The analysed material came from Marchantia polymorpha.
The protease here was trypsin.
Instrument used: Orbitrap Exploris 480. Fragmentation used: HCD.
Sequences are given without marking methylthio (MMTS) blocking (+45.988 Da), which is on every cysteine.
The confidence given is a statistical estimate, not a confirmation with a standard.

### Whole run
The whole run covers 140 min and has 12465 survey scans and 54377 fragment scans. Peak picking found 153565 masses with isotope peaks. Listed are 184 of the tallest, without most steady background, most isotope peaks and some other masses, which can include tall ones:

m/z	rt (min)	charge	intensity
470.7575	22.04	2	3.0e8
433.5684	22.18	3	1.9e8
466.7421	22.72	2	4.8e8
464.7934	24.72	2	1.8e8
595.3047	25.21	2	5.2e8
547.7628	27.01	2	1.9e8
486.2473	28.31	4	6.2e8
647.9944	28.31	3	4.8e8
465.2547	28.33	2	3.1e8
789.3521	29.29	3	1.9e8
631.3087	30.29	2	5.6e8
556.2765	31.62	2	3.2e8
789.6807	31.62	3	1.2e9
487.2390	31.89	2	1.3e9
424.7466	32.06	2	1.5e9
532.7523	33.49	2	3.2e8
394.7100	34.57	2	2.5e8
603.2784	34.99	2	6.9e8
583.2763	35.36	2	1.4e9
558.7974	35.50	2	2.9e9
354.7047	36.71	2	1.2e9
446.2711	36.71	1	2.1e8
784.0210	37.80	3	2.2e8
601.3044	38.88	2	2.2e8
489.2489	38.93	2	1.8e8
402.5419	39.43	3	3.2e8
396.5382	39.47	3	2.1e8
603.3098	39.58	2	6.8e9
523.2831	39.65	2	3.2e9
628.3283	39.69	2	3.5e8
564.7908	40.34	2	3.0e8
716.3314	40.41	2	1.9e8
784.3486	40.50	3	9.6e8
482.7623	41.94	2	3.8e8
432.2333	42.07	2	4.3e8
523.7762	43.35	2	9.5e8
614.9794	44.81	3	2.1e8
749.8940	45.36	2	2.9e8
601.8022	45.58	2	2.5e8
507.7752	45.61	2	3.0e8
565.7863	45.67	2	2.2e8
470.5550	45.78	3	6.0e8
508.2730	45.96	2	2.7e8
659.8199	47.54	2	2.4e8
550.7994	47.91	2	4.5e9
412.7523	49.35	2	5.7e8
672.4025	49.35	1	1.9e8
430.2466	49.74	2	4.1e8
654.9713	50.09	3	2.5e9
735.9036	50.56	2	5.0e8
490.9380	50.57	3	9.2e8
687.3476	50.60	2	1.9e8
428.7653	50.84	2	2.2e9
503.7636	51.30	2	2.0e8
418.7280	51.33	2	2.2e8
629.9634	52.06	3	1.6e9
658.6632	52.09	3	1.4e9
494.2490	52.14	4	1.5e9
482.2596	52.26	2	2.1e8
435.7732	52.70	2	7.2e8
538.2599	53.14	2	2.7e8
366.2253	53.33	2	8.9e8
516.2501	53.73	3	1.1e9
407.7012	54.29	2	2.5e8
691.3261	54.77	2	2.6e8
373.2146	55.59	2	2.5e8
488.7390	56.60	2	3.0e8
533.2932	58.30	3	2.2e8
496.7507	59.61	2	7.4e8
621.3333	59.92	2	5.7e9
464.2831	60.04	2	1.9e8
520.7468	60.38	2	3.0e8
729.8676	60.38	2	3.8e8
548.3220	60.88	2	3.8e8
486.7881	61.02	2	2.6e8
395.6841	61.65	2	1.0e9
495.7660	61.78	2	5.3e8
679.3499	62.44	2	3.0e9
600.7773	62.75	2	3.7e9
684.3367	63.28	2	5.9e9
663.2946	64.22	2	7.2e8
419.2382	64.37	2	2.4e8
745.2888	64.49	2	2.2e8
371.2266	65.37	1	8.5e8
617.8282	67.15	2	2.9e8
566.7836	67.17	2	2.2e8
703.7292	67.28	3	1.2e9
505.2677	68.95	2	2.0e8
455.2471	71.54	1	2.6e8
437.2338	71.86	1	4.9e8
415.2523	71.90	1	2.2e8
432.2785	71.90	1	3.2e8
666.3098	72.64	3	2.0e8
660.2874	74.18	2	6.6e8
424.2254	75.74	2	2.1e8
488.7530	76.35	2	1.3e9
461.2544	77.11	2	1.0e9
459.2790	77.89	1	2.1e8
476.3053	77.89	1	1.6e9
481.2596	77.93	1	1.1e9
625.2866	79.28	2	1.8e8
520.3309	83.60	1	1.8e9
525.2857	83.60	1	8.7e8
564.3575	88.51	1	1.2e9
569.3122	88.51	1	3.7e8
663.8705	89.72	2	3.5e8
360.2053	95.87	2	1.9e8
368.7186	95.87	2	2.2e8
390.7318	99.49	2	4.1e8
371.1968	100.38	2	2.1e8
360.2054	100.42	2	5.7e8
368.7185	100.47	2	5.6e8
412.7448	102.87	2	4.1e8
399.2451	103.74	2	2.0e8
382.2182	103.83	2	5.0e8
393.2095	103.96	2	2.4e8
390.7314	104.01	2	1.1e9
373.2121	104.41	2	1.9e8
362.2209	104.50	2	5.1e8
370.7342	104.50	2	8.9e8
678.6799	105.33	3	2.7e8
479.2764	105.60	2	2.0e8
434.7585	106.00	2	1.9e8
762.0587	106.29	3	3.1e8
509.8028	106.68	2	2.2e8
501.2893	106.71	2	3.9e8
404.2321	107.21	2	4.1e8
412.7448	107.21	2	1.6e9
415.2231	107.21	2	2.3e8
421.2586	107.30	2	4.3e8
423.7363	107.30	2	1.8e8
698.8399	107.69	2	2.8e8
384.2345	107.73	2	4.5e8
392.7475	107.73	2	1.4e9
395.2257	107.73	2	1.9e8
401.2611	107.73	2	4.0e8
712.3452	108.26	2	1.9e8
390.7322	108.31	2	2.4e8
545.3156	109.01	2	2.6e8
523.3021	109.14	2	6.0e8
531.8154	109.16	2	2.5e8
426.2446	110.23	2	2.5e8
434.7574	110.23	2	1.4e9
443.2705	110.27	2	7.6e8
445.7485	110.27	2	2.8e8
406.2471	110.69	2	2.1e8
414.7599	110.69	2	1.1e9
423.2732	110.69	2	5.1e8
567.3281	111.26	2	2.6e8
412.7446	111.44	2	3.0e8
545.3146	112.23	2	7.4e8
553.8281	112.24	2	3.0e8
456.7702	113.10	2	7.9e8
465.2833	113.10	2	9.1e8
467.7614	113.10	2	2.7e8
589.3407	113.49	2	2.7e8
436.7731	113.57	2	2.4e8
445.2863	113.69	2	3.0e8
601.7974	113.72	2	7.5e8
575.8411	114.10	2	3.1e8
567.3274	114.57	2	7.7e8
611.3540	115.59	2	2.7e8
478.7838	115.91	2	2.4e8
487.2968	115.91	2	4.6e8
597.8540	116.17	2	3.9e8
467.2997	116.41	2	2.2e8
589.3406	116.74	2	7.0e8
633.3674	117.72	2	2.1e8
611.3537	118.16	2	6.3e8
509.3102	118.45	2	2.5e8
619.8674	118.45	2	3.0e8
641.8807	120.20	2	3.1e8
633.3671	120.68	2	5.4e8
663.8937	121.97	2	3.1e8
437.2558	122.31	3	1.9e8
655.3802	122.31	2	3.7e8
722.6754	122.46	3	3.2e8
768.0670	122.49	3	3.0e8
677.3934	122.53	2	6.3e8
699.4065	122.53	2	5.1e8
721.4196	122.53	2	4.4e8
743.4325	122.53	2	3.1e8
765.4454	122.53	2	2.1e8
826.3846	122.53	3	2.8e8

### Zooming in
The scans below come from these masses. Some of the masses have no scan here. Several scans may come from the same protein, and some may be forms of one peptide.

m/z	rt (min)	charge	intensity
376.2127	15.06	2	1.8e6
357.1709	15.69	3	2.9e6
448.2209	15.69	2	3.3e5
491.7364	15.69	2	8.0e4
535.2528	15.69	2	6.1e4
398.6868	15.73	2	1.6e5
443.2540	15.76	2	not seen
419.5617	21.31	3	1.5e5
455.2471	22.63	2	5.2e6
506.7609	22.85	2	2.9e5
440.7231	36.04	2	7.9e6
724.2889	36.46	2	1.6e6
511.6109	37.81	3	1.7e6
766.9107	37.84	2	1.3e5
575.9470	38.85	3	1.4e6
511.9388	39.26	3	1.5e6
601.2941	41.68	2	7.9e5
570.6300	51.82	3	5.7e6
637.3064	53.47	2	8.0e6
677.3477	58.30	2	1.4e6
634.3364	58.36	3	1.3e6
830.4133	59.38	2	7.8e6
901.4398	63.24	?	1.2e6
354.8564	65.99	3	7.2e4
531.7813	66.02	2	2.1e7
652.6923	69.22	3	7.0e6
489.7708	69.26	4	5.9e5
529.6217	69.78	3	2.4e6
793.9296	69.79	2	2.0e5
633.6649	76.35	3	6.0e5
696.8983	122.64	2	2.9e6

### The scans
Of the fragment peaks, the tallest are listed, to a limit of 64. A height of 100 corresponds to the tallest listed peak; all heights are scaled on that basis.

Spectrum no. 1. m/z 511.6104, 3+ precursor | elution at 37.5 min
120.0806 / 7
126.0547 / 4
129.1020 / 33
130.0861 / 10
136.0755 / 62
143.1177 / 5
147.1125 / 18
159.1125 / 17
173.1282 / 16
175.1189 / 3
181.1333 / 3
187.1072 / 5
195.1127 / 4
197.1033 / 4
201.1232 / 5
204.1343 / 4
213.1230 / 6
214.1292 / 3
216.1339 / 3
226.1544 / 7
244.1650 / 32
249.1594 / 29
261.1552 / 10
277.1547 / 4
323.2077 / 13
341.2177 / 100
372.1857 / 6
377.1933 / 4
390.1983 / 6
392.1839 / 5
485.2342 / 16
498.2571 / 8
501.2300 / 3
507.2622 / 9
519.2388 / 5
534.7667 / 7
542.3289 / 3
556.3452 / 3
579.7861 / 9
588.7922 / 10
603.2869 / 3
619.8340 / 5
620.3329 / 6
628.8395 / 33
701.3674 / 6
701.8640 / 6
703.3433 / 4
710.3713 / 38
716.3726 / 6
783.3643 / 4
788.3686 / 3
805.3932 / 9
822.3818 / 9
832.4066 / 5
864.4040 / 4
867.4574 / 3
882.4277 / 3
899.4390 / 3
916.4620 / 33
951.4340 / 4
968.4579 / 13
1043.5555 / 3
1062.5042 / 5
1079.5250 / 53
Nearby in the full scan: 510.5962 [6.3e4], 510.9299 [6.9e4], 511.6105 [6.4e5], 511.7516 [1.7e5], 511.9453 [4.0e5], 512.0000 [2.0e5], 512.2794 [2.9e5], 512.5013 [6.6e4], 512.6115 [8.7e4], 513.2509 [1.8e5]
ID: LYGRPEFNSKPPK
Certainty: 0.99
Ion assignments:
120.0806 immonium F
129.1020 y1-H2O+
130.0861 y1-NH3+
136.0755 immonium Y
147.1125 y1+
195.1127 int(PP)
214.1292 int(GR)
216.1339 int(SK)
226.1544 y2-H2O+
244.1650 y2+
249.1594 a2+
277.1547 b2+
323.2077 y3-H2O+
341.2177 y3+
377.1933 int(YGR)
556.3452 y5+
619.8340 y11-H2O++
620.3329 y11-NH3++
628.8395 y11++
701.3674 y12-H2O++
701.8640 y12-NH3++
703.3433 int(PEFNSK)
710.3713 y12++
716.3726 b6+
1043.5555 y9+
Probable second peptide in the scan: SVSTDKDVHVIAGSEEEGGK (4+), giving b2+ 187.1072, y2+ 204.1343, y3+ 261.1552, y4+ 390.1983, y5+ 519.2388, b8+ 832.4066

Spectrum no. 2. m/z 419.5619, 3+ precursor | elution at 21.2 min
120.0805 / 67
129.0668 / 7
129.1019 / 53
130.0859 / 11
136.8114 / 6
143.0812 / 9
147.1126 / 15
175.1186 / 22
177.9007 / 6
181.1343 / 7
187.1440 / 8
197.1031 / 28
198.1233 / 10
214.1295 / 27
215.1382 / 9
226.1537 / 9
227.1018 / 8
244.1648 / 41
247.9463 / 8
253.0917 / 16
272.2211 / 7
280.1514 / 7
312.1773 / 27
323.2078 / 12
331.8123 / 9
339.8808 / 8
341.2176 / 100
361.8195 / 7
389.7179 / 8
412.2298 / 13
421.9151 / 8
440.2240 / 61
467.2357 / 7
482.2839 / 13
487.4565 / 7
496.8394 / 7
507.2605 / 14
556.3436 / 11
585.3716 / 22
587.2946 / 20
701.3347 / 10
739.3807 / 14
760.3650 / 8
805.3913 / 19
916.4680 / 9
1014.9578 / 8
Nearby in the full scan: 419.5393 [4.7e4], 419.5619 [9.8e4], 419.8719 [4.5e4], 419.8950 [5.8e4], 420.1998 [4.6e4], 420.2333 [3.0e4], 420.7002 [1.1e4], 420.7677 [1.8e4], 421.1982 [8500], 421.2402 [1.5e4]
Against scan 1, this peptide measures about 276.15 Da lighter. Shared peaks include that scan's y1+, y2+, y3+ and y5+. Moved by the same mass: that scan's b6+ to 440.2240 (b4+ here).
ID: GRPEFNSKPPK
Certainty: 0.99
Ion assignments:
120.0805 immonium F
129.1019 y1-H2O+
130.0859 y1-NH3+
147.1126 y1+
197.1031 b2-NH3+
214.1295 b2+
226.1537 y2-H2O+
227.1018 int(PE)
244.1648 y2+
323.2078 y3-H2O+
341.2176 y3+
412.2298 a4+
440.2240 b4+
507.2605 b9++
556.3436 y5+
587.2946 b5+
701.3347 b6+
916.4680 b8+

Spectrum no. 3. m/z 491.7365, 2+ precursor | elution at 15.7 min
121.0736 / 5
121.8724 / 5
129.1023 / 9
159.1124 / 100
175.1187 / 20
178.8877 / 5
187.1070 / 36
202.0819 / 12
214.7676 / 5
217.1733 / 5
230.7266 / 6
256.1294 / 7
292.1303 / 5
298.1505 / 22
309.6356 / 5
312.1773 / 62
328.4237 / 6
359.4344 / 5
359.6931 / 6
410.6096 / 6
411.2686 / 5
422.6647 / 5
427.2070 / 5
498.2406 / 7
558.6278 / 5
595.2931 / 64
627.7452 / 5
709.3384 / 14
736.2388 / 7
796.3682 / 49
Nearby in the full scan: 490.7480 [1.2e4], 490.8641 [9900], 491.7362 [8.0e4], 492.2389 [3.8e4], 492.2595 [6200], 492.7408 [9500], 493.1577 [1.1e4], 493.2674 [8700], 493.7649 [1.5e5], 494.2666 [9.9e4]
ID: SVSNPADHR
Certainty: 0.99
Ion assignments:
159.1124 a2+
175.1187 y1+
187.1070 b2+
202.0819 int(SN)
256.1294 b3-H2O+
298.1505 y5++
312.1773 y2+
427.2070 y3+
498.2406 y4+
595.2931 y5+
709.3384 y6+
796.3682 y7+

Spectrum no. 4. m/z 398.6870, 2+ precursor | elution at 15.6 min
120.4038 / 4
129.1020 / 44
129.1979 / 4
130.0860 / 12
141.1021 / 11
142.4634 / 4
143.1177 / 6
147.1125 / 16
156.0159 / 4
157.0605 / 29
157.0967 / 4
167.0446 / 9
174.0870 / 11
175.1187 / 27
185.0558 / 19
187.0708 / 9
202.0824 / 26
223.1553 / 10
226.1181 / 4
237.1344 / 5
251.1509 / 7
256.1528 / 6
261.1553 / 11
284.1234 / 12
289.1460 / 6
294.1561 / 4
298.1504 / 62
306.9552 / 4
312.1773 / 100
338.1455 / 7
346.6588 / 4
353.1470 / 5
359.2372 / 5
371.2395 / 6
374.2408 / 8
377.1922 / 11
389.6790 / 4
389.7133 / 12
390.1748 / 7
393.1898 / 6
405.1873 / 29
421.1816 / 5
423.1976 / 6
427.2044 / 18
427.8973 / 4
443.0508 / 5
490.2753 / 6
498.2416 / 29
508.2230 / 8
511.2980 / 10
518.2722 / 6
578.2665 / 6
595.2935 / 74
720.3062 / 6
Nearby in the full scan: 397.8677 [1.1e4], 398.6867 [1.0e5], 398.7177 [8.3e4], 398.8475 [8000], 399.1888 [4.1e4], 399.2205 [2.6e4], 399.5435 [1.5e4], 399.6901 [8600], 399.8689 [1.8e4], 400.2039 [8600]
Compared with scan 3, this peptide measures about 186.10 Da lighter. The peaks in common include that scan's y1+, y2+, y3+, y4+, y5+ and y5++.
ID: SNPADHR
Certainty: 0.99
Ion assignments:
174.0870 a2+
175.1187 y1+
185.0558 b2-NH3+
187.0708 int(AD)
202.0824 b2+
284.1234 int(PAD)
289.1460 y5-H2O++
298.1504 y5++
312.1773 y2+
346.6588 y6-NH3++
353.1470 b4-NH3+
389.6790 precursor-H2O++
390.1748 precursor-NH3++
421.1816 int(PADH)
427.2044 y3+
498.2416 y4+
578.2665 y5-NH3+
595.2935 y5+

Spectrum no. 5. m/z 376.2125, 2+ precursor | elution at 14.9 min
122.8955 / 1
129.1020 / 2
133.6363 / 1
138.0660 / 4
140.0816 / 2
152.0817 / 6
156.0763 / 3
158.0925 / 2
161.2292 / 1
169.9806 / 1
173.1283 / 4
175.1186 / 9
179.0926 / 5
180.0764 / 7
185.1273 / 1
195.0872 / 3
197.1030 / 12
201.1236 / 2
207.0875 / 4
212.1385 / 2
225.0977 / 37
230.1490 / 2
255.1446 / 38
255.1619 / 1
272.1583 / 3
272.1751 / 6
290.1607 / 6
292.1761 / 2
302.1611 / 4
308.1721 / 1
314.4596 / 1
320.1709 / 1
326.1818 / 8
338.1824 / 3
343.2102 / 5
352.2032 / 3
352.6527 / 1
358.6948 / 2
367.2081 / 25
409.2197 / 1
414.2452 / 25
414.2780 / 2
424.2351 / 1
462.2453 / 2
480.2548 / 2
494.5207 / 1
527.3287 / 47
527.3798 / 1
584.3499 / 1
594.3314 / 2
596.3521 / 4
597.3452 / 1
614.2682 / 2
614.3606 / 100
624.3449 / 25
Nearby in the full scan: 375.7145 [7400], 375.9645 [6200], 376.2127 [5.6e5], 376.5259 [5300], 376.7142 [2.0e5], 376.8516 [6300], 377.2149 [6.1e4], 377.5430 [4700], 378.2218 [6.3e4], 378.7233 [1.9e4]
ID: HSIAAPR
Certainty: 0.99
Ion assignments:
158.0925 y1-NH3+
173.1283 int(SI-CO)
175.1186 y1+
185.1273 int(IA)
197.1030 a2+
201.1236 int(SI)
207.0875 b2-H2O+
225.0977 b2+
255.1446 y2-NH3+
272.1583 int(SIA)
320.1709 b3-H2O+
326.1818 y3-NH3+
338.1824 b3+
343.2102 y3+
367.2081 precursor-H2O++
409.2197 b4+
414.2452 y4+
462.2453 b5-H2O+
480.2548 b5+
527.3287 y5+
596.3521 y6-H2O+
614.3606 y6+

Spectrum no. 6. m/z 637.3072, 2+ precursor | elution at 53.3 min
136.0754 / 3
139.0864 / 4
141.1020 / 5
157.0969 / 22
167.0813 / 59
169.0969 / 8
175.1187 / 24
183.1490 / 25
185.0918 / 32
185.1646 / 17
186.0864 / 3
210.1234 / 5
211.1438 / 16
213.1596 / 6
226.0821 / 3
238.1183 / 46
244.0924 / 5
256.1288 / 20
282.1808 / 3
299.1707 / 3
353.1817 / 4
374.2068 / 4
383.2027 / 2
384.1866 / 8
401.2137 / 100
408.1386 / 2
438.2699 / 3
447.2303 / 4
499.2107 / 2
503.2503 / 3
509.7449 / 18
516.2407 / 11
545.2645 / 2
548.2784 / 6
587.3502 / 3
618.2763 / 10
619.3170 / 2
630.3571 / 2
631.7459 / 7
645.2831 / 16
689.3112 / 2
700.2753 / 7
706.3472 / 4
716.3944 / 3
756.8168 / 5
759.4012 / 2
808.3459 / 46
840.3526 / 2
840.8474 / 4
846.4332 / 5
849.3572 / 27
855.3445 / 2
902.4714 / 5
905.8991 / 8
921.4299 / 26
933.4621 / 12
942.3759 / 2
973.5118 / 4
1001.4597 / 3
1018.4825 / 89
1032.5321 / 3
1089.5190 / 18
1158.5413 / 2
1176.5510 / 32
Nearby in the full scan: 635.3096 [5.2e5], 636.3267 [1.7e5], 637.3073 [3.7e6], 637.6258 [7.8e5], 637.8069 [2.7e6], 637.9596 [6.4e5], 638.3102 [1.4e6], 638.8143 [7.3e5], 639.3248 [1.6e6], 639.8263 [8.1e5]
ID: PSAPLYEDPER
Certainty: 0.99
Ion assignments:
136.0754 immonium Y
141.1020 int(AP-CO)
157.0969 a2+
167.0813 b2-H2O+
169.0969 int(AP)
175.1187 y1+
183.1490 int(PL-CO)
185.0918 b2+
211.1438 int(PL)
238.1183 b3-H2O+
256.1288 b3+
282.1808 int(APL)
353.1817 b4+
374.2068 int(PLY)
383.2027 y3-H2O+
384.1866 y3-NH3+
401.2137 y3+
408.1386 int(YED)
499.2107 y4-NH3+
503.2503 int(PLYE)
509.7449 y8++
516.2407 y4+
545.2645 y9++
618.2763 int(PLYED)
645.2831 y5+
808.3459 y6+
921.4299 y7+
1001.4597 y8-NH3+
1018.4825 y8+
1089.5190 y9+
1158.5413 y10-H2O+
1176.5510 y10+

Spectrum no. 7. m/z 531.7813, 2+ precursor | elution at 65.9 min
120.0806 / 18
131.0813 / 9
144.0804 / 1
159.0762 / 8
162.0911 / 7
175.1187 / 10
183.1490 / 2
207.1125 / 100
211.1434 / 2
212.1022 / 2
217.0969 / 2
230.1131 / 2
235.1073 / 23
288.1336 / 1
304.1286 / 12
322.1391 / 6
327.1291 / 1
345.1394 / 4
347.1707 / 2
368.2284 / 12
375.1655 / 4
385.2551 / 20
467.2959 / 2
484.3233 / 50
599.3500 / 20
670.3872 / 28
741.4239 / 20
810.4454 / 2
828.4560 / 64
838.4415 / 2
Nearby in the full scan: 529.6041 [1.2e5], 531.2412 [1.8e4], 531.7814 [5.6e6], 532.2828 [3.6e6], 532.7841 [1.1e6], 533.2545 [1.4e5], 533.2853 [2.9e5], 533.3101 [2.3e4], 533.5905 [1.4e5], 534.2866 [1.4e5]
ID: SFSAADVPIR
Certainty: 0.99
Ion assignments:
120.0806 immonium F
131.0813 int(SA-CO)
159.0762 int(SA)
175.1187 y1+
183.1490 int(PI-CO)
207.1125 a2+
211.1434 int(PI)
212.1022 int(SAA-H2O)
217.0969 b2-H2O+
230.1131 int(SAA)
235.1073 b2+
304.1286 b3-H2O+
322.1391 b3+
345.1394 int(SAAD)
368.2284 y3-NH3+
375.1655 b4-H2O+
385.2551 y3+
467.2959 y4-NH3+
484.3233 y4+
599.3500 y5+
670.3872 y6+
741.4239 y7+
810.4454 y8-H2O+
828.4560 y8+

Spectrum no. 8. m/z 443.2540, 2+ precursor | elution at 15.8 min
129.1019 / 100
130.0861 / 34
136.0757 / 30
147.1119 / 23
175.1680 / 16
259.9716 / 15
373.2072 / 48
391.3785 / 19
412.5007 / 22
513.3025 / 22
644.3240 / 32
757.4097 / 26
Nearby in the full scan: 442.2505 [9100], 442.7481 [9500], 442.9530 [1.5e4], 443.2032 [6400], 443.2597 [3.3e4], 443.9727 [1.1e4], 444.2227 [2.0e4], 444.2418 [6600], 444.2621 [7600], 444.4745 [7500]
ID: KLEAAPEK
Certainty: 0.99
Ion assignments:
129.1019 y1-H2O+
130.0861 y1-NH3+
147.1119 y1+
373.2072 y3+
513.3025 b5+
644.3240 y6+
757.4097 y7+

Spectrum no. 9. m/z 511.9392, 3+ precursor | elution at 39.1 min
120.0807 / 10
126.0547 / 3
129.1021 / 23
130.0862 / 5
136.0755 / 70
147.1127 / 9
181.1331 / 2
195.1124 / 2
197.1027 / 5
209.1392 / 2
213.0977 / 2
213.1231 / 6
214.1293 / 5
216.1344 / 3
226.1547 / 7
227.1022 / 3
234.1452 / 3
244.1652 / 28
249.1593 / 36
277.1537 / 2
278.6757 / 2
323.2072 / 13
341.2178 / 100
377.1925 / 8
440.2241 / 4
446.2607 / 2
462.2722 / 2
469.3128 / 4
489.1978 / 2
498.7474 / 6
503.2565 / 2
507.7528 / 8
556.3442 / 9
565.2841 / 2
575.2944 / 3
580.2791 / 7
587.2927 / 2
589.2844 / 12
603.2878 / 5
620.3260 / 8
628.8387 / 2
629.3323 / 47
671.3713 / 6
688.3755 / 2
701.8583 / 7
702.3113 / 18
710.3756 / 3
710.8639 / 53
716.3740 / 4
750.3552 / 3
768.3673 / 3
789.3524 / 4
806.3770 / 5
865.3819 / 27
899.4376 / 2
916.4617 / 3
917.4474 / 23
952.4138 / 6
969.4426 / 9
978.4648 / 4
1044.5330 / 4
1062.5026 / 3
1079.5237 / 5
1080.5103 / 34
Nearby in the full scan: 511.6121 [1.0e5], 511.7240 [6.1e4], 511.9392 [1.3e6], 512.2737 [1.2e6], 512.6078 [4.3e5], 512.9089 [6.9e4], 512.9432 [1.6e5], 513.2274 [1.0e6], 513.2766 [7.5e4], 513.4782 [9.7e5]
Compared with scan 1, this peptide measures about 0.99 Da heavier. Recurring here: scan 1's b2+, b6+, y1+, y2+, y3+ and y5+. Moved by the same mass, divided by the ion's charge: that scan's y9+ to 1044.5330, y11++ to 629.3323, y12++ to 710.8639.
ID: LYGRPEFN[+0.9840]SKPPK
Certainty: 0.99
Ion assignments:
120.0807 immonium F
129.1021 y1-H2O+
130.0862 y1-NH3+
136.0755 immonium Y
147.1127 y1+
195.1124 int(PP)
214.1293 int(GR)
216.1344 int(SK)
226.1547 y2-H2O+
227.1022 int(PE)
244.1652 y2+
249.1593 a2+
277.1537 b2+
278.6757 y5++
323.2072 y3-H2O+
341.2178 y3+
377.1925 int(YGR)
440.2241 int(GRPE)
469.3128 y4+
489.1978 int(PEFN[+0.9840])
556.3442 y5+
620.3260 y11-H2O++
629.3323 y11++
671.3713 y6+
688.3755 a6+
701.8583 y12-H2O++
710.8639 y12++
716.3740 b6+
978.4648 b8+
1044.5330 y9+

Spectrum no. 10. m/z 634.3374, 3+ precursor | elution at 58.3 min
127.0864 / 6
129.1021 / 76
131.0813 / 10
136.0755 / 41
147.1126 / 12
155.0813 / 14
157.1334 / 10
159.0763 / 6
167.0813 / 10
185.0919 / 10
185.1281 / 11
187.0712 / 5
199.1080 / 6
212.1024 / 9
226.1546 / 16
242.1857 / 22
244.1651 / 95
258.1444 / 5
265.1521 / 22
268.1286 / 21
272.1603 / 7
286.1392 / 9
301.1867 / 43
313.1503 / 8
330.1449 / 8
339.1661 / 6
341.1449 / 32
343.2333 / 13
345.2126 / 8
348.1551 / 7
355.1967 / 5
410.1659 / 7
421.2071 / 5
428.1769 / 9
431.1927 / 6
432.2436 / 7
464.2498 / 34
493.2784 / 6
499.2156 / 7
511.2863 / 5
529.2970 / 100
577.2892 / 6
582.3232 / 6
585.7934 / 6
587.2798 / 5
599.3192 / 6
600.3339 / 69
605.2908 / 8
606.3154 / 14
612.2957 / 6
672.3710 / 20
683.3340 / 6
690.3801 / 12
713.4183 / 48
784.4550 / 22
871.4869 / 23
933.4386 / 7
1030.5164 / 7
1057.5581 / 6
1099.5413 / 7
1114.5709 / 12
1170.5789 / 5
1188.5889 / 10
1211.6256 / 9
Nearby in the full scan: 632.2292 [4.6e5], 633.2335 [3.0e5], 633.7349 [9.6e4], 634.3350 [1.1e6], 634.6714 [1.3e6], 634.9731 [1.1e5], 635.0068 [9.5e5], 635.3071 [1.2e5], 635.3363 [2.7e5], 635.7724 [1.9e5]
ID: LKTPSYPGGESALAPSTPK
Certainty: 0.99
Ion assignments:
127.0864 int(PG-CO)
129.1021 y1-H2O+
131.0813 int(SA-CO)
136.0755 immonium Y
147.1126 y1+
155.0813 int(PG)
157.1334 int(AL-CO)
159.0763 int(SA)
167.0813 int(PS-H2O)
185.0919 int(PS)
185.1281 int(AL)
187.0712 int(GE)
199.1080 int(TP)
212.1024 int(PGG)
226.1546 y2-H2O+
242.1857 b2+
244.1651 y2+
265.1521 y5++
268.1286 int(TPS-H2O)
272.1603 int(SAL)
286.1392 int(TPS)
330.1449 int(PSY-H2O)
341.1449 int(PGGE)
343.2333 b3+
345.2126 y3+
348.1551 int(PSY)
428.1769 int(PGGES)
432.2436 y4+
499.2156 int(PGGESA)
511.2863 y5-H2O+
529.2970 y5+
582.3232 y6-H2O+
585.7934 b12-H2O++
600.3339 y6+
606.3154 y13++
672.3710 b6-H2O+
690.3801 b6+
713.4183 y7+
784.4550 y8+
871.4869 y9+
1030.5164 b10+
1057.5581 y11+
1099.5413 b11-H2O+
1114.5709 y12+
1170.5789 b12-H2O+
1188.5889 b12+
1211.6256 y13+

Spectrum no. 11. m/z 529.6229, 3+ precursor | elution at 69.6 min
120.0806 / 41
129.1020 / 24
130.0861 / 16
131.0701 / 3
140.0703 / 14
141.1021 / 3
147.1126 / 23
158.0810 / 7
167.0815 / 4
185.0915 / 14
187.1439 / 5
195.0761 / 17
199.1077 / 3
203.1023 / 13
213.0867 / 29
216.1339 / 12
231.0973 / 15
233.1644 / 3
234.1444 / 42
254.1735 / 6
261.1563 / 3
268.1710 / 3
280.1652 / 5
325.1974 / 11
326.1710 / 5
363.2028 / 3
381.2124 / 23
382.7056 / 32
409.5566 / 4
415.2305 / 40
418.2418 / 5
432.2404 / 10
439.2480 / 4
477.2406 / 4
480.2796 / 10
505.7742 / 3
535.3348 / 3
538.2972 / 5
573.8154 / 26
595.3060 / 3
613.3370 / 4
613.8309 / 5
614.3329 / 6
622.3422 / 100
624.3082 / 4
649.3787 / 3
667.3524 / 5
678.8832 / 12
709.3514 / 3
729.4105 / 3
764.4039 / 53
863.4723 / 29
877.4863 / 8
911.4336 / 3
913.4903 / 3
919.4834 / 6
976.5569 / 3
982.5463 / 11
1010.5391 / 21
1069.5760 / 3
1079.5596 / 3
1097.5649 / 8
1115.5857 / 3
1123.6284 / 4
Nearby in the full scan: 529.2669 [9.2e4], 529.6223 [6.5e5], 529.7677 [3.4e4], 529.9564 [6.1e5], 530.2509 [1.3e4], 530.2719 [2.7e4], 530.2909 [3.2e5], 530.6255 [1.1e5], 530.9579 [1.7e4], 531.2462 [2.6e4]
ID: ETLPARPLNDVFSK
Certainty: 0.99
Ion assignments:
120.0806 immonium F
129.1020 y1-H2O+
130.0861 y1-NH3+
147.1126 y1+
203.1023 a2+
213.0867 b2-H2O+
216.1339 y2-H2O+
231.0973 b2+
234.1444 y2+
325.1974 int(PAR)
326.1710 b3-H2O+
363.2028 y3-H2O+
381.2124 y3+
415.2305 y11+++
480.2796 y4+
535.3348 int(PARPL)
538.2972 y9++
573.8154 y10++
595.3060 y5+
613.3370 y11-H2O++
613.8309 y11-NH3++
614.3329 y11-NH3++ iso1
622.3422 y11++
649.3787 int(PARPLN)
678.8832 y12++
709.3514 y6+
729.4105 y13++
919.4834 y8+

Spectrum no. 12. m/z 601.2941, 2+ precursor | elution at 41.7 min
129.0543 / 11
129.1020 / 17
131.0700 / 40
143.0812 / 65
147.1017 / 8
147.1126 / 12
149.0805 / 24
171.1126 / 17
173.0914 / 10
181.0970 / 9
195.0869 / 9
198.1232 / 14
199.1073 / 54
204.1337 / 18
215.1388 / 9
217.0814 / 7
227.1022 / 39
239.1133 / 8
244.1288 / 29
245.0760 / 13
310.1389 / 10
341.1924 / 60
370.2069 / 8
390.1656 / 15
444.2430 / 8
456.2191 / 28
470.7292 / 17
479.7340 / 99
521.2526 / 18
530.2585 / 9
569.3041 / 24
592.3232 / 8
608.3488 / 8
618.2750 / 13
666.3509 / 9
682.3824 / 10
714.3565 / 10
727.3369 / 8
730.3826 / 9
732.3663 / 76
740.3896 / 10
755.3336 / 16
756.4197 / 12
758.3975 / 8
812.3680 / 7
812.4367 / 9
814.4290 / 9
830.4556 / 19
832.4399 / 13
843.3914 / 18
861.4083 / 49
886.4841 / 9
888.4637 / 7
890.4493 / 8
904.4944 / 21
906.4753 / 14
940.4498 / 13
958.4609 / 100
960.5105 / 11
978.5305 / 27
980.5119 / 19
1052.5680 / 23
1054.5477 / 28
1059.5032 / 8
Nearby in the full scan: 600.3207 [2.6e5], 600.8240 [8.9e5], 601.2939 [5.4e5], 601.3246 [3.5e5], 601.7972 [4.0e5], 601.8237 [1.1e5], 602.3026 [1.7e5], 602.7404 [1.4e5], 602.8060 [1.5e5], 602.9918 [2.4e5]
ID: AATPEYIDHGK
Certainty: 0.99
Ion assignments:
129.1020 y1-H2O+
143.0812 b2+
147.1126 y1+
171.1126 int(TP-CO)
173.0914 int(AT)
181.0970 int(TP-H2O)
195.0869 int(HG)
199.1073 int(TP)
204.1337 y2+
227.1022 int(PE)
244.1288 b3+
341.1924 y3+
390.1656 int(PEY)
456.2191 y4+
470.7292 y8-H2O++
479.7340 y8++
521.2526 y9-H2O++
530.2585 y9++
569.3041 y5+
618.2750 int(PEYID)
714.3565 y6-H2O+
732.3663 y6+
755.3336 int(PEYIDH)
843.3914 b8-H2O+
940.4498 y8-H2O+
958.4609 y8+
1059.5032 y9+

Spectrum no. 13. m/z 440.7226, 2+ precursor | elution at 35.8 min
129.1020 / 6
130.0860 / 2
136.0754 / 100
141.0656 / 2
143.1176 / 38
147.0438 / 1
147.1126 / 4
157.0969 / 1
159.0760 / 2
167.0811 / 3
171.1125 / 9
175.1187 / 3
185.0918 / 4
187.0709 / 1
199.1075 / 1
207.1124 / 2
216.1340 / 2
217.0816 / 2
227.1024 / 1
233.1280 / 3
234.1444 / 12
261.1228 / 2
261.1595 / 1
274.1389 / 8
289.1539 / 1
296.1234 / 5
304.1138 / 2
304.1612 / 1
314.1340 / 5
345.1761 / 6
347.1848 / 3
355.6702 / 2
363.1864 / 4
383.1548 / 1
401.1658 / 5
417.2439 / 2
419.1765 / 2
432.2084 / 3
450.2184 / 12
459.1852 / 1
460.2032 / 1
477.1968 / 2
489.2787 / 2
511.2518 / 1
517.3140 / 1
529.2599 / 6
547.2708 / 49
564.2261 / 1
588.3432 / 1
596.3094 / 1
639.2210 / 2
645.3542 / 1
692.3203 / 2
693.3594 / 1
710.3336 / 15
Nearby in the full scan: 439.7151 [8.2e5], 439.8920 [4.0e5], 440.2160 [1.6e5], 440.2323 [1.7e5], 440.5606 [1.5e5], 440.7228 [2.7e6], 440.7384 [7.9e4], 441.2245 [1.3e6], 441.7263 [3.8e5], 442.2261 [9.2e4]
ID: GLYPSESK
Certainty: 0.99
Ion assignments:
129.1020 y1-H2O+
130.0860 y1-NH3+
136.0754 immonium Y
143.1176 a2+
147.1126 y1+
157.0969 int(PS-CO)
167.0811 int(PS-H2O)
171.1125 b2+
185.0918 int(PS)
216.1340 y2-H2O+
217.0816 int(SE)
233.1280 int(YP-CO)
234.1444 y2+
261.1228 int(YP)
274.1389 y5++
296.1234 int(PSE-H2O)
304.1138 int(SES)
314.1340 int(PSE)
345.1761 y3-H2O+
355.6702 y6++
363.1864 y3+
401.1658 int(PSES)
432.2084 precursor-NH3++
450.2184 y4+
477.1968 int(YPSE)
529.2599 y5-H2O+
547.2708 y5+
692.3203 y6-H2O+
710.3336 y6+

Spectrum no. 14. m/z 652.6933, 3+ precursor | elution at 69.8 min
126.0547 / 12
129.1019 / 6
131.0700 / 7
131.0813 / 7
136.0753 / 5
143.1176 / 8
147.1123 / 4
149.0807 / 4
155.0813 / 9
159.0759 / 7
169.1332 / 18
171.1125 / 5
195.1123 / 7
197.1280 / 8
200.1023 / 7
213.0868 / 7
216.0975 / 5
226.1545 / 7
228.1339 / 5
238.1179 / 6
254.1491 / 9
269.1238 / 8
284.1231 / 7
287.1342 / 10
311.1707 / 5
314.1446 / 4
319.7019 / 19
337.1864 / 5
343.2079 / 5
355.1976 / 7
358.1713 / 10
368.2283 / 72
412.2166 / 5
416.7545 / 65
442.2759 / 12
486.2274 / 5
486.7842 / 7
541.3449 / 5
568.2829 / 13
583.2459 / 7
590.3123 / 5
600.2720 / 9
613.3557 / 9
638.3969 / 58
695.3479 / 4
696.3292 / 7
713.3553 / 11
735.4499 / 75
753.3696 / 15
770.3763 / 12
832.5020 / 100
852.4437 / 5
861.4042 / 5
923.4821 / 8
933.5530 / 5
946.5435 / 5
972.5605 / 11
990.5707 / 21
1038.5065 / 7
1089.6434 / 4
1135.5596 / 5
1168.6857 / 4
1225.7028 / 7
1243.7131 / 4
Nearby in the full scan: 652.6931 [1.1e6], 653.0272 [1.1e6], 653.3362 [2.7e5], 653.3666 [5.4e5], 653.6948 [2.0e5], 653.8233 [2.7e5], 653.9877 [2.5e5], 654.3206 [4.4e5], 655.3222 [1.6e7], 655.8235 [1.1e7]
ID: ASQAQNIGPVGTPPPVVAPR
Certainty: 0.99
Ion assignments:
131.0813 a2+
143.1176 int(IG-CO)
155.0813 int(GP)
159.0759 b2+
169.1332 int(PV-CO)
171.1125 int(IG)
195.1123 int(PP)
197.1280 int(PV)
200.1023 int(QA)
216.0975 int(SQ)
228.1339 int(NI)
254.1491 int(GPV)
269.1238 b3-H2O+
287.1342 b3+
311.1707 int(GPVG)
314.1446 int(AQN)
319.7019 y6++
343.2079 y3+
355.1976 int(PVGT)
358.1713 b4+
368.2283 y7++
416.7545 y8++
442.2759 y4+
486.2274 b5+
486.7842 y10-H2O++
541.3449 y5+
583.2459 b6-NH3+
600.2720 b6+
613.3557 y13-H2O++
638.3969 y6+
695.3479 b7-H2O+
696.3292 b7-NH3+
713.3553 b7+
735.4499 y7+
770.3763 b8+
832.5020 y8+
933.5530 y9+
972.5605 y10-H2O+
990.5707 y10+
1089.6434 y11+
1168.6857 y12-H2O+
1225.7028 y13-H2O+
1243.7131 y13+

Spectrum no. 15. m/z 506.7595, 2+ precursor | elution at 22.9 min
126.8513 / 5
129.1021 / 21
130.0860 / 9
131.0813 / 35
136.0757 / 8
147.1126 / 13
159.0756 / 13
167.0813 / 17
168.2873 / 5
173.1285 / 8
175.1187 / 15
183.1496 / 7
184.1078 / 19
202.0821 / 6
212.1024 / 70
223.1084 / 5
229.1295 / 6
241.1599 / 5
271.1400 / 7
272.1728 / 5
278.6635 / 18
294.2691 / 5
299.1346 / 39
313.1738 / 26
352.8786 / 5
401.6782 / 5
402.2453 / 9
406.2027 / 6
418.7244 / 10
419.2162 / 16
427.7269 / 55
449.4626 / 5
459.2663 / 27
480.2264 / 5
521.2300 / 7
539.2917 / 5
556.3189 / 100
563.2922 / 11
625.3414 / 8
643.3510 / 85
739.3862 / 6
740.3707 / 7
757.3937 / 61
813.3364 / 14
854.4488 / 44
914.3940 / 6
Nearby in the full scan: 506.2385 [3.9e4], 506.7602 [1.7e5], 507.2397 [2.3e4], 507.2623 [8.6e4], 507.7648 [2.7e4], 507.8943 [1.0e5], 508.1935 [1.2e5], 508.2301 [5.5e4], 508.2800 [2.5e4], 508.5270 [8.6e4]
ID: SAPNSPGGVAR
Certainty: 0.99
Ion assignments:
131.0813 a2+
159.0756 b2+
175.1187 y1+
184.1078 int(PN-CO)
202.0821 int(NS)
212.1024 int(PN)
229.1295 y2-NH3+
278.6635 y6++
299.1346 int(PNS)
313.1738 y7-H2O++
402.2453 y4+
418.7244 y9-H2O++
419.2162 y9-NH3++
427.7269 y9++
459.2663 y5+
539.2917 y6-NH3+
556.3189 y6+
625.3414 y7-H2O+
643.3510 y7+
739.3862 y8-H2O+
740.3707 y8-NH3+
757.3937 y8+
854.4488 y9+

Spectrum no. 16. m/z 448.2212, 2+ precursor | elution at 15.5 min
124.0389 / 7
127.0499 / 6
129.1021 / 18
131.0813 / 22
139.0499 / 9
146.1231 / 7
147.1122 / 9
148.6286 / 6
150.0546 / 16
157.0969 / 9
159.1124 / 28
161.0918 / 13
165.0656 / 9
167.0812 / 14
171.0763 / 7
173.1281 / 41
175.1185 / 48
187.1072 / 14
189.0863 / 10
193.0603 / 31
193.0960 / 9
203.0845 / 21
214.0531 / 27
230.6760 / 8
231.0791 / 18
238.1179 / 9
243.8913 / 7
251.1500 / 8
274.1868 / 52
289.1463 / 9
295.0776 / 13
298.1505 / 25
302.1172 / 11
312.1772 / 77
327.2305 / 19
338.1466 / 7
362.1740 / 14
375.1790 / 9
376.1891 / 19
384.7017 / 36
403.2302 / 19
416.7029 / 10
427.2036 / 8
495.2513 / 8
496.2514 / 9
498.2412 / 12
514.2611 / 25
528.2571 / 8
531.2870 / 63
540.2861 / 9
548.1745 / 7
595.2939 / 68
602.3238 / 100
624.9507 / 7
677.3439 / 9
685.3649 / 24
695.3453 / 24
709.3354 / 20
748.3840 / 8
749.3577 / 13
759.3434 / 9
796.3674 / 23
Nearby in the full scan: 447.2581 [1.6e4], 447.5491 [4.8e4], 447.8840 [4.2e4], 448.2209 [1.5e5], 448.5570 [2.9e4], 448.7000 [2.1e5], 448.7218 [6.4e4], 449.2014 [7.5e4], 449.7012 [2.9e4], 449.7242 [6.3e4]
Against scan 3, the neutral mass is about 87.03 Da lighter. The two peak together, so the shorter may have broken off the longer in the ion source. Recurring here: that scan's y1+, y2+, y3+, y4+, y5+, y5++, y6+ and y7+.
ID: VSNPADHR
Certainty: 0.99
Ion assignments:
159.1124 a2+
175.1185 y1+
187.1072 b2+
289.1463 y5-H2O++
298.1505 y5++
312.1772 y2+
427.2036 y3+
498.2412 y4+
595.2939 y5+
709.3354 y6+
796.3674 y7+

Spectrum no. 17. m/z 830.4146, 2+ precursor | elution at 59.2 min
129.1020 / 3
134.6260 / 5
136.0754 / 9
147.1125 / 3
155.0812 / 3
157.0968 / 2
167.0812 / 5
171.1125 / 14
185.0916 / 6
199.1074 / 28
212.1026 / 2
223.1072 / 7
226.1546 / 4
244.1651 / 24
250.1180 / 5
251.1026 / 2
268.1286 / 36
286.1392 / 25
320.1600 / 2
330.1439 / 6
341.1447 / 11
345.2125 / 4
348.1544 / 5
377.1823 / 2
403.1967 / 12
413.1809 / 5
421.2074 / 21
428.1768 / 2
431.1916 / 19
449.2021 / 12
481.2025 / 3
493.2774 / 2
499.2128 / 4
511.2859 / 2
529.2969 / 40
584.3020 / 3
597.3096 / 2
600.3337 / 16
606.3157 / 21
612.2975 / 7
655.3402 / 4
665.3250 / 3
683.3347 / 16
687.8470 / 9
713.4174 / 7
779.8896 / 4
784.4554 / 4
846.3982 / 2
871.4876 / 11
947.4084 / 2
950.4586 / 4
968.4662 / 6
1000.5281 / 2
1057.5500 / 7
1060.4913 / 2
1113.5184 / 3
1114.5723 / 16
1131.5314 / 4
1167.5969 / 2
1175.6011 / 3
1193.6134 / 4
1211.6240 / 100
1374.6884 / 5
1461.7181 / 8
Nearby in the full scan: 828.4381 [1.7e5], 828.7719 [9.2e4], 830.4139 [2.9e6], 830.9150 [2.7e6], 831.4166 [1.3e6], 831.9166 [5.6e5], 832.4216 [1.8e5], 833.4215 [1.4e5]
Relative to scan 10, this peptide measures about 241.18 Da lighter. Shared peaks include that scan's y6+, y7+, y8+, y9+, y11+, y12+, y13+ and y13++. Moved by the same mass: scan 10's b6+ to 449.2021 (b4+ here), b12+ to 947.4084 (b10+ here).
ID: TPSYPGGESALAPSTPK
Certainty: 0.99
Ion assignments:
129.1020 y1-H2O+
136.0754 immonium Y
147.1125 y1+
155.0812 int(PG)
157.0968 int(PS-CO)
167.0812 int(PS-H2O)
171.1125 a2+
185.0916 int(PS)
199.1074 b2+
212.1026 int(PGG)
223.1072 int(SY-CO)
226.1546 y2-H2O+
244.1651 y2+
251.1026 int(SY)
268.1286 b3-H2O+
286.1392 b3+
330.1439 int(PSY-H2O)
341.1447 int(PGGE)
345.2125 y3+
348.1544 int(PSY)
421.2074 a4+
428.1768 int(PGGES)
431.1916 b4-H2O+
449.2021 b4+
499.2128 int(PGGESA)
511.2859 y5-H2O+
529.2969 y5+
597.3096 y13-H2O++
600.3337 y6+
606.3157 y13++
687.8470 y14++
713.4174 y7+
779.8896 y16++
784.4554 y8+
871.4876 y9+
947.4084 b10+
1000.5281 y10+
1057.5500 y11+
1060.4913 b11+
1113.5184 b12-H2O+
1114.5723 y12+
1131.5314 b12+
1193.6134 y13-H2O+
1211.6240 y13+
1374.6884 y14+
1461.7181 y15+

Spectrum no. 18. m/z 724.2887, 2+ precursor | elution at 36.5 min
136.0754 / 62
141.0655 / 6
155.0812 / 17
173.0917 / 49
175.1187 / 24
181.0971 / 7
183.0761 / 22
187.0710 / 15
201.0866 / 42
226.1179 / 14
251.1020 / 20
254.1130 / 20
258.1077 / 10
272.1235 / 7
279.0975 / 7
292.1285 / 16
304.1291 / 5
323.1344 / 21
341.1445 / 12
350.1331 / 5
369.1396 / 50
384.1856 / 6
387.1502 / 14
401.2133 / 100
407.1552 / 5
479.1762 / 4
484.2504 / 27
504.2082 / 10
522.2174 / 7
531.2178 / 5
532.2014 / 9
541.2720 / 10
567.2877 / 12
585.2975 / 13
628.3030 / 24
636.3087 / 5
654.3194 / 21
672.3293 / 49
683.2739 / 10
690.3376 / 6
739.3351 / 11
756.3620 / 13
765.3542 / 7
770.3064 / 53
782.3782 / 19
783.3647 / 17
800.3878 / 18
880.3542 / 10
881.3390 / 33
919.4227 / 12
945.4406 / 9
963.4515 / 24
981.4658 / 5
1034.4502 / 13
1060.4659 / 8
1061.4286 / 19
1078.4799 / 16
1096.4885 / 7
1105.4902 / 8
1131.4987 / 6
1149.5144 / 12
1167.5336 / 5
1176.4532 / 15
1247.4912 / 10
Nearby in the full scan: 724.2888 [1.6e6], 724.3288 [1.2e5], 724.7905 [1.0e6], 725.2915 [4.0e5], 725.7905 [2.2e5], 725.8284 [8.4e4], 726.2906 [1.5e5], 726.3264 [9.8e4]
ID: EAADYQSTT[+79.9663]PER
Certainty: 0.95
Ion assignments:
136.0754 immonium Y
173.0917 a2+
175.1187 y1+
183.0761 b2-H2O+
187.0710 int(AD)
201.0866 b2+
251.1020 int(DY-CO)
254.1130 b3-H2O+
258.1077 int(AAD)
272.1235 b3+
279.0975 int(DY)
292.1285 int(YQ)
350.1331 int(ADY)
369.1396 b4-H2O+
384.1856 y3-NH3+
387.1502 b4+
401.2133 y3+
407.1552 int(DYQ)
484.2504 y4-H3PO4+
522.2174 y8-H2O++
531.2178 y8++
532.2014 b5-H2O+
585.2975 y5-H3PO4+
672.3293 y6-H3PO4+
683.2739 y5+
770.3064 y6+
800.3878 y7-H3PO4+
880.3542 y7-H2O+
881.3390 y7-NH3+
963.4515 y8-H3PO4+
1061.4286 y8+
1078.4799 y9-H3PO4+
1149.5144 y10-H3PO4+
1176.4532 y9+
1247.4912 y10+

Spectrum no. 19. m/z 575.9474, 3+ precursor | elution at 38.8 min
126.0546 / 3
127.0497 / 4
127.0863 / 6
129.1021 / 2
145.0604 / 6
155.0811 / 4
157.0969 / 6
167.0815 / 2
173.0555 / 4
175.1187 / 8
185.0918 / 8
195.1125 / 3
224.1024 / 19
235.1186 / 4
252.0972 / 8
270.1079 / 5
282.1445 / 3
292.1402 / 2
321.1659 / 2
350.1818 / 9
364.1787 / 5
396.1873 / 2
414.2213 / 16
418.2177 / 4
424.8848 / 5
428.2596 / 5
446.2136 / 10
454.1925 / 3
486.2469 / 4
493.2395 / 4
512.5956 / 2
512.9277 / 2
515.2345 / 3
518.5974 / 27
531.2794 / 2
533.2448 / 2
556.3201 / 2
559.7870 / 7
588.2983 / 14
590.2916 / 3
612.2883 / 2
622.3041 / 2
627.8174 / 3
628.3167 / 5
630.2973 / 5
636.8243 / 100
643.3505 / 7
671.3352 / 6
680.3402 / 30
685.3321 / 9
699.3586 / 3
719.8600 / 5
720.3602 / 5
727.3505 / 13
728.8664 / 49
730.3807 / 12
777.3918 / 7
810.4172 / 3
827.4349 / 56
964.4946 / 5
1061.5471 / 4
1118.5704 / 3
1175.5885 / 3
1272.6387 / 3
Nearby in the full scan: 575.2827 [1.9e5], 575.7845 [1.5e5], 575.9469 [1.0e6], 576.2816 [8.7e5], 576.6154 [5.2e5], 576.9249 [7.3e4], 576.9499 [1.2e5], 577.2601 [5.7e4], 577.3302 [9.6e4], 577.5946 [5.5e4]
ID: N[+0.9840]GPPSPGGPHPSSQGPVR
Certainty: 0.98
Ion assignments:
127.0863 int(GP-CO)
145.0604 a2+
155.0811 int(GP)
157.0969 int(PS-CO)
167.0815 int(PS-H2O)
173.0555 b2+
175.1187 y1+
185.0918 int(PS)
195.1125 int(PP)
235.1186 int(PH)
252.0972 b3-H2O+
270.1079 b3+
282.1445 int(PPS)
292.1402 int(GPH)
396.1873 int(PSPGG)
414.2213 y8++
428.2596 y4+
446.2136 int(PGGPH)
454.1925 b5+
486.2469 y15+++
493.2395 int(PPSPGG)
518.5974 y16+++
531.2794 y10++
556.3201 y5+
559.7870 y11++
588.2983 y12++
627.8174 y13-H2O++
628.3167 y13-NH3++
636.8243 y13++
643.3505 y6+
671.3352 y14-H2O++
680.3402 y14++
719.8600 y15-H2O++
720.3602 y15-NH3++
728.8664 y15++
730.3807 y7+
777.3918 y16++
827.4349 y8+
964.4946 y9+
1061.5471 y10+
1118.5704 y11+
1175.5885 y12+
1272.6387 y13+

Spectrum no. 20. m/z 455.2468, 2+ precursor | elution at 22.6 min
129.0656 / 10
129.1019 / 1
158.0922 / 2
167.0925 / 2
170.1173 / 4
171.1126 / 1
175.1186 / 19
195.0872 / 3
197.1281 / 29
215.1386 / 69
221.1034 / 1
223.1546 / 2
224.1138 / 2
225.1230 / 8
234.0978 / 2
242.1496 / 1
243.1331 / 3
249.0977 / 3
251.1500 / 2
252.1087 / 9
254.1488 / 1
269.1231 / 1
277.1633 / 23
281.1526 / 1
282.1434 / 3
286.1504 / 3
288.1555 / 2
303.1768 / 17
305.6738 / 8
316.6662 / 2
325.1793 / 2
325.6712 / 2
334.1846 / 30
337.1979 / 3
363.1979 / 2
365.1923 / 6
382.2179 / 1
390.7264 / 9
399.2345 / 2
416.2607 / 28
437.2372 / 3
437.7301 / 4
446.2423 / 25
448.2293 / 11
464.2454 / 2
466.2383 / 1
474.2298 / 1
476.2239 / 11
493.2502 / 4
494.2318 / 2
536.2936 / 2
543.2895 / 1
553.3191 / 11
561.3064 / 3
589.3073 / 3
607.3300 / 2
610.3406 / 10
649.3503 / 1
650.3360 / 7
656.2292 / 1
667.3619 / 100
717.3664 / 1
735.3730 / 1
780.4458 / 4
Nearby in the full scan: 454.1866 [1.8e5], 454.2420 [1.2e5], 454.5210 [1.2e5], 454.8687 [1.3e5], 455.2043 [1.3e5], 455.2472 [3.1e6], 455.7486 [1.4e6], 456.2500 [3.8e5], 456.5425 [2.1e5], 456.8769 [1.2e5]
ID: EIGGHLQR
Certainty: 0.99
Ion assignments:
158.0922 y1-NH3+
167.0925 int(GH-CO)
171.1126 int(IG)
175.1186 y1+
195.0872 int(GH)
215.1386 a2+
223.1546 int(HL-CO)
225.1230 b2-H2O+
242.1496 int(LQ)
243.1331 b2+
251.1500 int(HL)
252.1087 int(GGH)
277.1633 y4++
282.1434 b3-H2O+
286.1504 y2-NH3+
303.1768 y2+
305.6738 y5++
325.6712 y6-NH3++
334.1846 y6++
365.1923 int(IGGH)
390.7264 y7++
399.2345 y3-NH3+
416.2607 y3+
446.2423 precursor-H2O++
466.2383 a5+
476.2239 b5-H2O+
494.2318 b5+
536.2936 y4-NH3+
553.3191 y4+
589.3073 b6-H2O+
610.3406 y5+
650.3360 y6-NH3+
667.3619 y6+
717.3664 b7-H2O+
735.3730 b7+
780.4458 y7+

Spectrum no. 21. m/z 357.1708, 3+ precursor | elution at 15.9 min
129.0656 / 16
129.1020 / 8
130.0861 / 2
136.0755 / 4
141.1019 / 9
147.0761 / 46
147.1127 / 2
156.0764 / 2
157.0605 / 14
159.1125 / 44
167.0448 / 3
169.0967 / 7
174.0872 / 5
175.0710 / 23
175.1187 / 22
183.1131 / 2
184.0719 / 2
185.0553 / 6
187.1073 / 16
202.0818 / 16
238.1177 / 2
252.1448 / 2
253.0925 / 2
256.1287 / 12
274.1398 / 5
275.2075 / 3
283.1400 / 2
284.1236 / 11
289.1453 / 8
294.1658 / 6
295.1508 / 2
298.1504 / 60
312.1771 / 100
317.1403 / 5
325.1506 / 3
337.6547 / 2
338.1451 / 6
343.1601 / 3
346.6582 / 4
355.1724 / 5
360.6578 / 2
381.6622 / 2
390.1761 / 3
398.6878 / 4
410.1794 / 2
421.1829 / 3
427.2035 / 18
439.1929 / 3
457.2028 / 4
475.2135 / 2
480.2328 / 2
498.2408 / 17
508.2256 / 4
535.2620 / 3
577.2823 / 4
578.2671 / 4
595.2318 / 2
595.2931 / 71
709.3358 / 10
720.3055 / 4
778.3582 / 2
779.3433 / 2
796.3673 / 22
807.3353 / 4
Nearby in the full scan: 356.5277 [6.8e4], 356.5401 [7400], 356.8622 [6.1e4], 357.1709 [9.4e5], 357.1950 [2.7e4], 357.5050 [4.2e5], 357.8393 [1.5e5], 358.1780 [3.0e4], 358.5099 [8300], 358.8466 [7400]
Relative to scan 3, this peptide measures about 87.03 Da heavier. The two peak together, so the shorter may have broken off the longer in the ion source. Shared peaks include that scan's y1+, y2+, y3+, y4+, y5+, y5++, y6+ and y7+. Moved by the same mass: scan 3's b2+ to 274.1398 (b3+ here).
ID: SSVSNPADHR
Certainty: 0.99
Ion assignments:
141.1019 int(PA-CO)
147.0761 a2+
157.0605 b2-H2O+
159.1125 int(SV-CO)
169.0967 int(PA)
174.0872 int(SN-CO)
175.0710 b2+
175.1187 y1+
184.0719 int(SN-H2O)
187.1073 int(SV)
202.0818 int(SN)
253.0925 int(DH)
256.1287 b3-H2O+
274.1398 b3+
283.1400 int(NPA)
284.1236 int(PAD)
289.1453 y5-H2O++
294.1658 y2-H2O+
295.1508 y2-NH3+
298.1504 y5++
312.1771 y2+
343.1601 b4-H2O+
346.6582 y6-NH3++
355.1724 y6++
390.1761 y7-NH3++
398.6878 y7++
410.1794 y3-NH3+
421.1829 int(PADH)
427.2035 y3+
439.1929 b9-H2O++
457.2028 b5-H2O+
475.2135 b5+
480.2328 y4-H2O+
498.2408 y4+
577.2823 y5-H2O+
578.2671 y5-NH3+
595.2931 y5+
709.3358 y6+
778.3582 y7-H2O+
779.3433 y7-NH3+
796.3673 y7+

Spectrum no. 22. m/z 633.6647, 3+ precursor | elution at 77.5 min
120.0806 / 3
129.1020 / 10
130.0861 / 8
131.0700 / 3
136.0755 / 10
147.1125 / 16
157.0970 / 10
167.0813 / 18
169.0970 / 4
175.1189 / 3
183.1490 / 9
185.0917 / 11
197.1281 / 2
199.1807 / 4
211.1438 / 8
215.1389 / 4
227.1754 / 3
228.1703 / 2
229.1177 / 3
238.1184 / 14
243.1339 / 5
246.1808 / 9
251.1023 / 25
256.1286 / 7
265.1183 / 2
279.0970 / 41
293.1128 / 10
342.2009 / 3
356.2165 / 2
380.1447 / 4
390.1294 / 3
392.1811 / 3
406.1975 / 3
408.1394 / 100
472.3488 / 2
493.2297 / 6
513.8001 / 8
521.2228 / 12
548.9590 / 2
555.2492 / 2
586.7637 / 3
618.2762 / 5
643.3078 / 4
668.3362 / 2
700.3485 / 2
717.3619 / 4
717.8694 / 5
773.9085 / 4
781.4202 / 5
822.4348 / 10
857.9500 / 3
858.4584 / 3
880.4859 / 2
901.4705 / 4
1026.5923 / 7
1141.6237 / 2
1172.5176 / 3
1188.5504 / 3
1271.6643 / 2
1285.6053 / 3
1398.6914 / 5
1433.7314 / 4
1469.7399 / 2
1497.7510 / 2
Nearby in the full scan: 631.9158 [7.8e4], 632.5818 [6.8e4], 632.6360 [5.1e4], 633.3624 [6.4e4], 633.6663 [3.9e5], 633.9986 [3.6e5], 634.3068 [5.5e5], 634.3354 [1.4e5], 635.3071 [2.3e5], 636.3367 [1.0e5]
Against scan 6, the neutral mass is about 625.37 Da heavier. The peaks in common include that scan's b2+ and b3+. Moved by the same mass, divided by the ion's charge: scan 6's y3+ to 1026.5923 (y9+ here), y4+ to 1141.6237 (y10+ here), y6+ to 1433.7314 (y12+ here), y8++ to 822.4348 (y14++ here), y9++ to 857.9500 (y15++ here).
ID: PSAPLYEDPERGDLLVK
Certainty: 0.99
Ion assignments:
129.1020 y1-H2O+
130.0861 y1-NH3+
136.0755 immonium Y
147.1125 y1+
157.0970 a2+
167.0813 b2-H2O+
185.0917 b2+
228.1703 y2-H2O+
238.1184 b3-H2O+
246.1808 y2+
256.1286 b3+
342.2009 int(DLL)
390.1294 int(YED-H2O)
406.1975 int(LYE)
408.1394 int(YED)
472.3488 y4+
513.8001 y9++
521.2228 int(LYED)
555.2492 int(PERGD)
618.2762 int(PLYED)
668.3362 int(PERGDL)
717.3619 y12++
717.8694 y12++ iso1
773.9085 y13++
822.4348 y14++
857.9500 y15++
858.4584 y15++ iso1
901.4705 y16++
1026.5923 y9+
1141.6237 y10+
1433.7314 y12+

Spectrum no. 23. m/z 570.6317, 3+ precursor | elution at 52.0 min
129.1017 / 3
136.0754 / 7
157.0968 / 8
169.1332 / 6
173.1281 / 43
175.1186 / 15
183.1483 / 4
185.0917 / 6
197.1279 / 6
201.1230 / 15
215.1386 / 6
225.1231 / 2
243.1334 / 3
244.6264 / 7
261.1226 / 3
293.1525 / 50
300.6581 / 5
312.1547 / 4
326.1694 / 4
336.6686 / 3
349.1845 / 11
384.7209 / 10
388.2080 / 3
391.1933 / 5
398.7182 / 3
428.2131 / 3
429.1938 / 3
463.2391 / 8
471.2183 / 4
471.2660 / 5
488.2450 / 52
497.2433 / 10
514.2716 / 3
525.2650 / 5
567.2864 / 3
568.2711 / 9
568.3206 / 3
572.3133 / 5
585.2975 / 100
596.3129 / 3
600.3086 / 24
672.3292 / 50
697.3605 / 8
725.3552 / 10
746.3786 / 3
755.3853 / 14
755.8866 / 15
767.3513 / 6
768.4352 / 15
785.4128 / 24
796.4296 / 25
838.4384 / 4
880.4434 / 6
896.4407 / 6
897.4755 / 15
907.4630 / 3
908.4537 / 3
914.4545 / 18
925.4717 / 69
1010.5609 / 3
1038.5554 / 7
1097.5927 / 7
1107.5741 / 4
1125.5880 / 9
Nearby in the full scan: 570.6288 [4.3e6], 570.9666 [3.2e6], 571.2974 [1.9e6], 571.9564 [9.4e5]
ID: SINREPVELSPPSER
Certainty: 0.99
Ion assignments:
157.0968 int(SP-CO)
169.1332 int(PV-CO)
173.1281 a2+
175.1186 y1+
185.0917 int(SP)
197.1279 int(PV)
201.1230 b2+
215.1386 int(EL-CO)
225.1231 int(EL-H2O)
243.1334 int(EL)
244.6264 y4++
293.1525 y5++
300.6581 b5++
326.1694 int(EPV)
336.6686 y6++
349.1845 b6++
391.1933 y3+
398.7182 b7++
463.2391 b8++
471.2183 y4-NH3+
471.2660 b4+
488.2450 y4+
497.2433 int(NREP)
567.2864 y5-H2O+
568.2711 y5-NH3+
572.3133 a5+
585.2975 y5+
600.3086 b5+
672.3292 y6+
697.3605 b6+
746.3786 y13-H2O++
755.3853 y13++
755.8866 y13++ iso1
768.4352 a7+
785.4128 y7+
796.4296 b7+
896.4407 y8-H2O+
897.4755 a8+
907.4630 b8-H2O+
908.4537 b8-NH3+
914.4545 y8+
925.4717 b8+
1010.5609 a9+
1038.5554 b9+
1097.5927 a10+
1107.5741 b10-H2O+
1125.5880 b10+

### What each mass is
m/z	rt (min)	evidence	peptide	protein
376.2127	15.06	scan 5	HSIAAPR	LysM domain-containing protein (A0A176VD03)
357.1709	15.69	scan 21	SSVSNPADHR	LysM domain-containing protein (A0A176VD03)
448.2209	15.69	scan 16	VSNPADHR	LysM domain-containing protein (A0A176VD03)
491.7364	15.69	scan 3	SVSNPADHR	LysM domain-containing protein (A0A176VD03)
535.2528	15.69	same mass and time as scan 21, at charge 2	SSVSNPADHR	LysM domain-containing protein (A0A176VD03)
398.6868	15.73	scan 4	SNPADHR	LysM domain-containing protein (A0A176VD03)
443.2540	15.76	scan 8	KLEAAPEK	LysM domain-containing protein (A0A176VD03)
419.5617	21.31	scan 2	GRPEFNSKPPK	LysM domain-containing protein (A0A176VD03)
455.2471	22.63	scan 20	EIGGHLQR	LysM domain-containing protein (A0A176VD03)
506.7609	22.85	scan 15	SAPNSPGGVAR	LysM domain-containing protein (A0A176VD03)
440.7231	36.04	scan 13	GLYPSESK	LysM domain-containing protein (A0A176VD03)
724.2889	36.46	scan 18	EAADYQSTT[+79.9663]PER	LysM domain-containing protein (A0A176VD03)
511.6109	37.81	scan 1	LYGRPEFNSKPPK	LysM domain-containing protein (A0A176VD03)
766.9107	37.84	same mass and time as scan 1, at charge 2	LYGRPEFNSKPPK	LysM domain-containing protein (A0A176VD03)
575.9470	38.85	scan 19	N[+0.9840]GPPSPGGPHPSSQGPVR	LysM domain-containing protein (A0A176VD03)
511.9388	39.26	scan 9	LYGRPEFN[+0.9840]SKPPK	LysM domain-containing protein (A0A176VD03)
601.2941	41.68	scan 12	AATPEYIDHGK	LysM domain-containing protein (A0A176VD03)
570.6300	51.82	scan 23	SINREPVELSPPSER	LysM domain-containing protein (A0A176VD03)
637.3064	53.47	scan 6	PSAPLYEDPER	LysM domain-containing protein (A0A176VD03)
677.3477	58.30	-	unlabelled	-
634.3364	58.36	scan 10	LKTPSYPGGESALAPSTPK	LysM domain-containing protein (A0A176VD03)
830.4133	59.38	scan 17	TPSYPGGESALAPSTPK	LysM domain-containing protein (A0A176VD03)
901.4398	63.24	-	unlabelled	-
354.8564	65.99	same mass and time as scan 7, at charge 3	SFSAADVPIR	LysM domain-containing protein (A0A176VD03)
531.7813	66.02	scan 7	SFSAADVPIR	LysM domain-containing protein (A0A176VD03)
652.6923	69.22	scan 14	ASQAQNIGPVGTPPPVVAPR	LysM domain-containing protein (A0A176VD03)
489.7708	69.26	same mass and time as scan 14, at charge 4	ASQAQNIGPVGTPPPVVAPR	LysM domain-containing protein (A0A176VD03)
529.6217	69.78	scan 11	ETLPARPLNDVFSK	LysM domain-containing protein (A0A176VD03)
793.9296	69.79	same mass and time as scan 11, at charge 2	ETLPARPLNDVFSK	LysM domain-containing protein (A0A176VD03)
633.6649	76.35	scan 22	PSAPLYEDPERGDLLVK	LysM domain-containing protein (A0A176VD03)
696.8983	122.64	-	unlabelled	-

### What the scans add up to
- Scans 1, 2, 3, 4, 5, 6, 7, 8, 9, 10, 11, 12, 13, 14, 15, 16, 17, 18, 19, 20, 21, 22 and 23: 22 peptides of LysM domain-containing protein (AXG93_4448s1050, A0A176VD03). These scans cover residues 234-244, 267-286, 288-295, 297-328, 341-357, 363-369, 416-423, 669-678, 681-720, 730-739, 782-793 and 801-826 of its 1783 residues.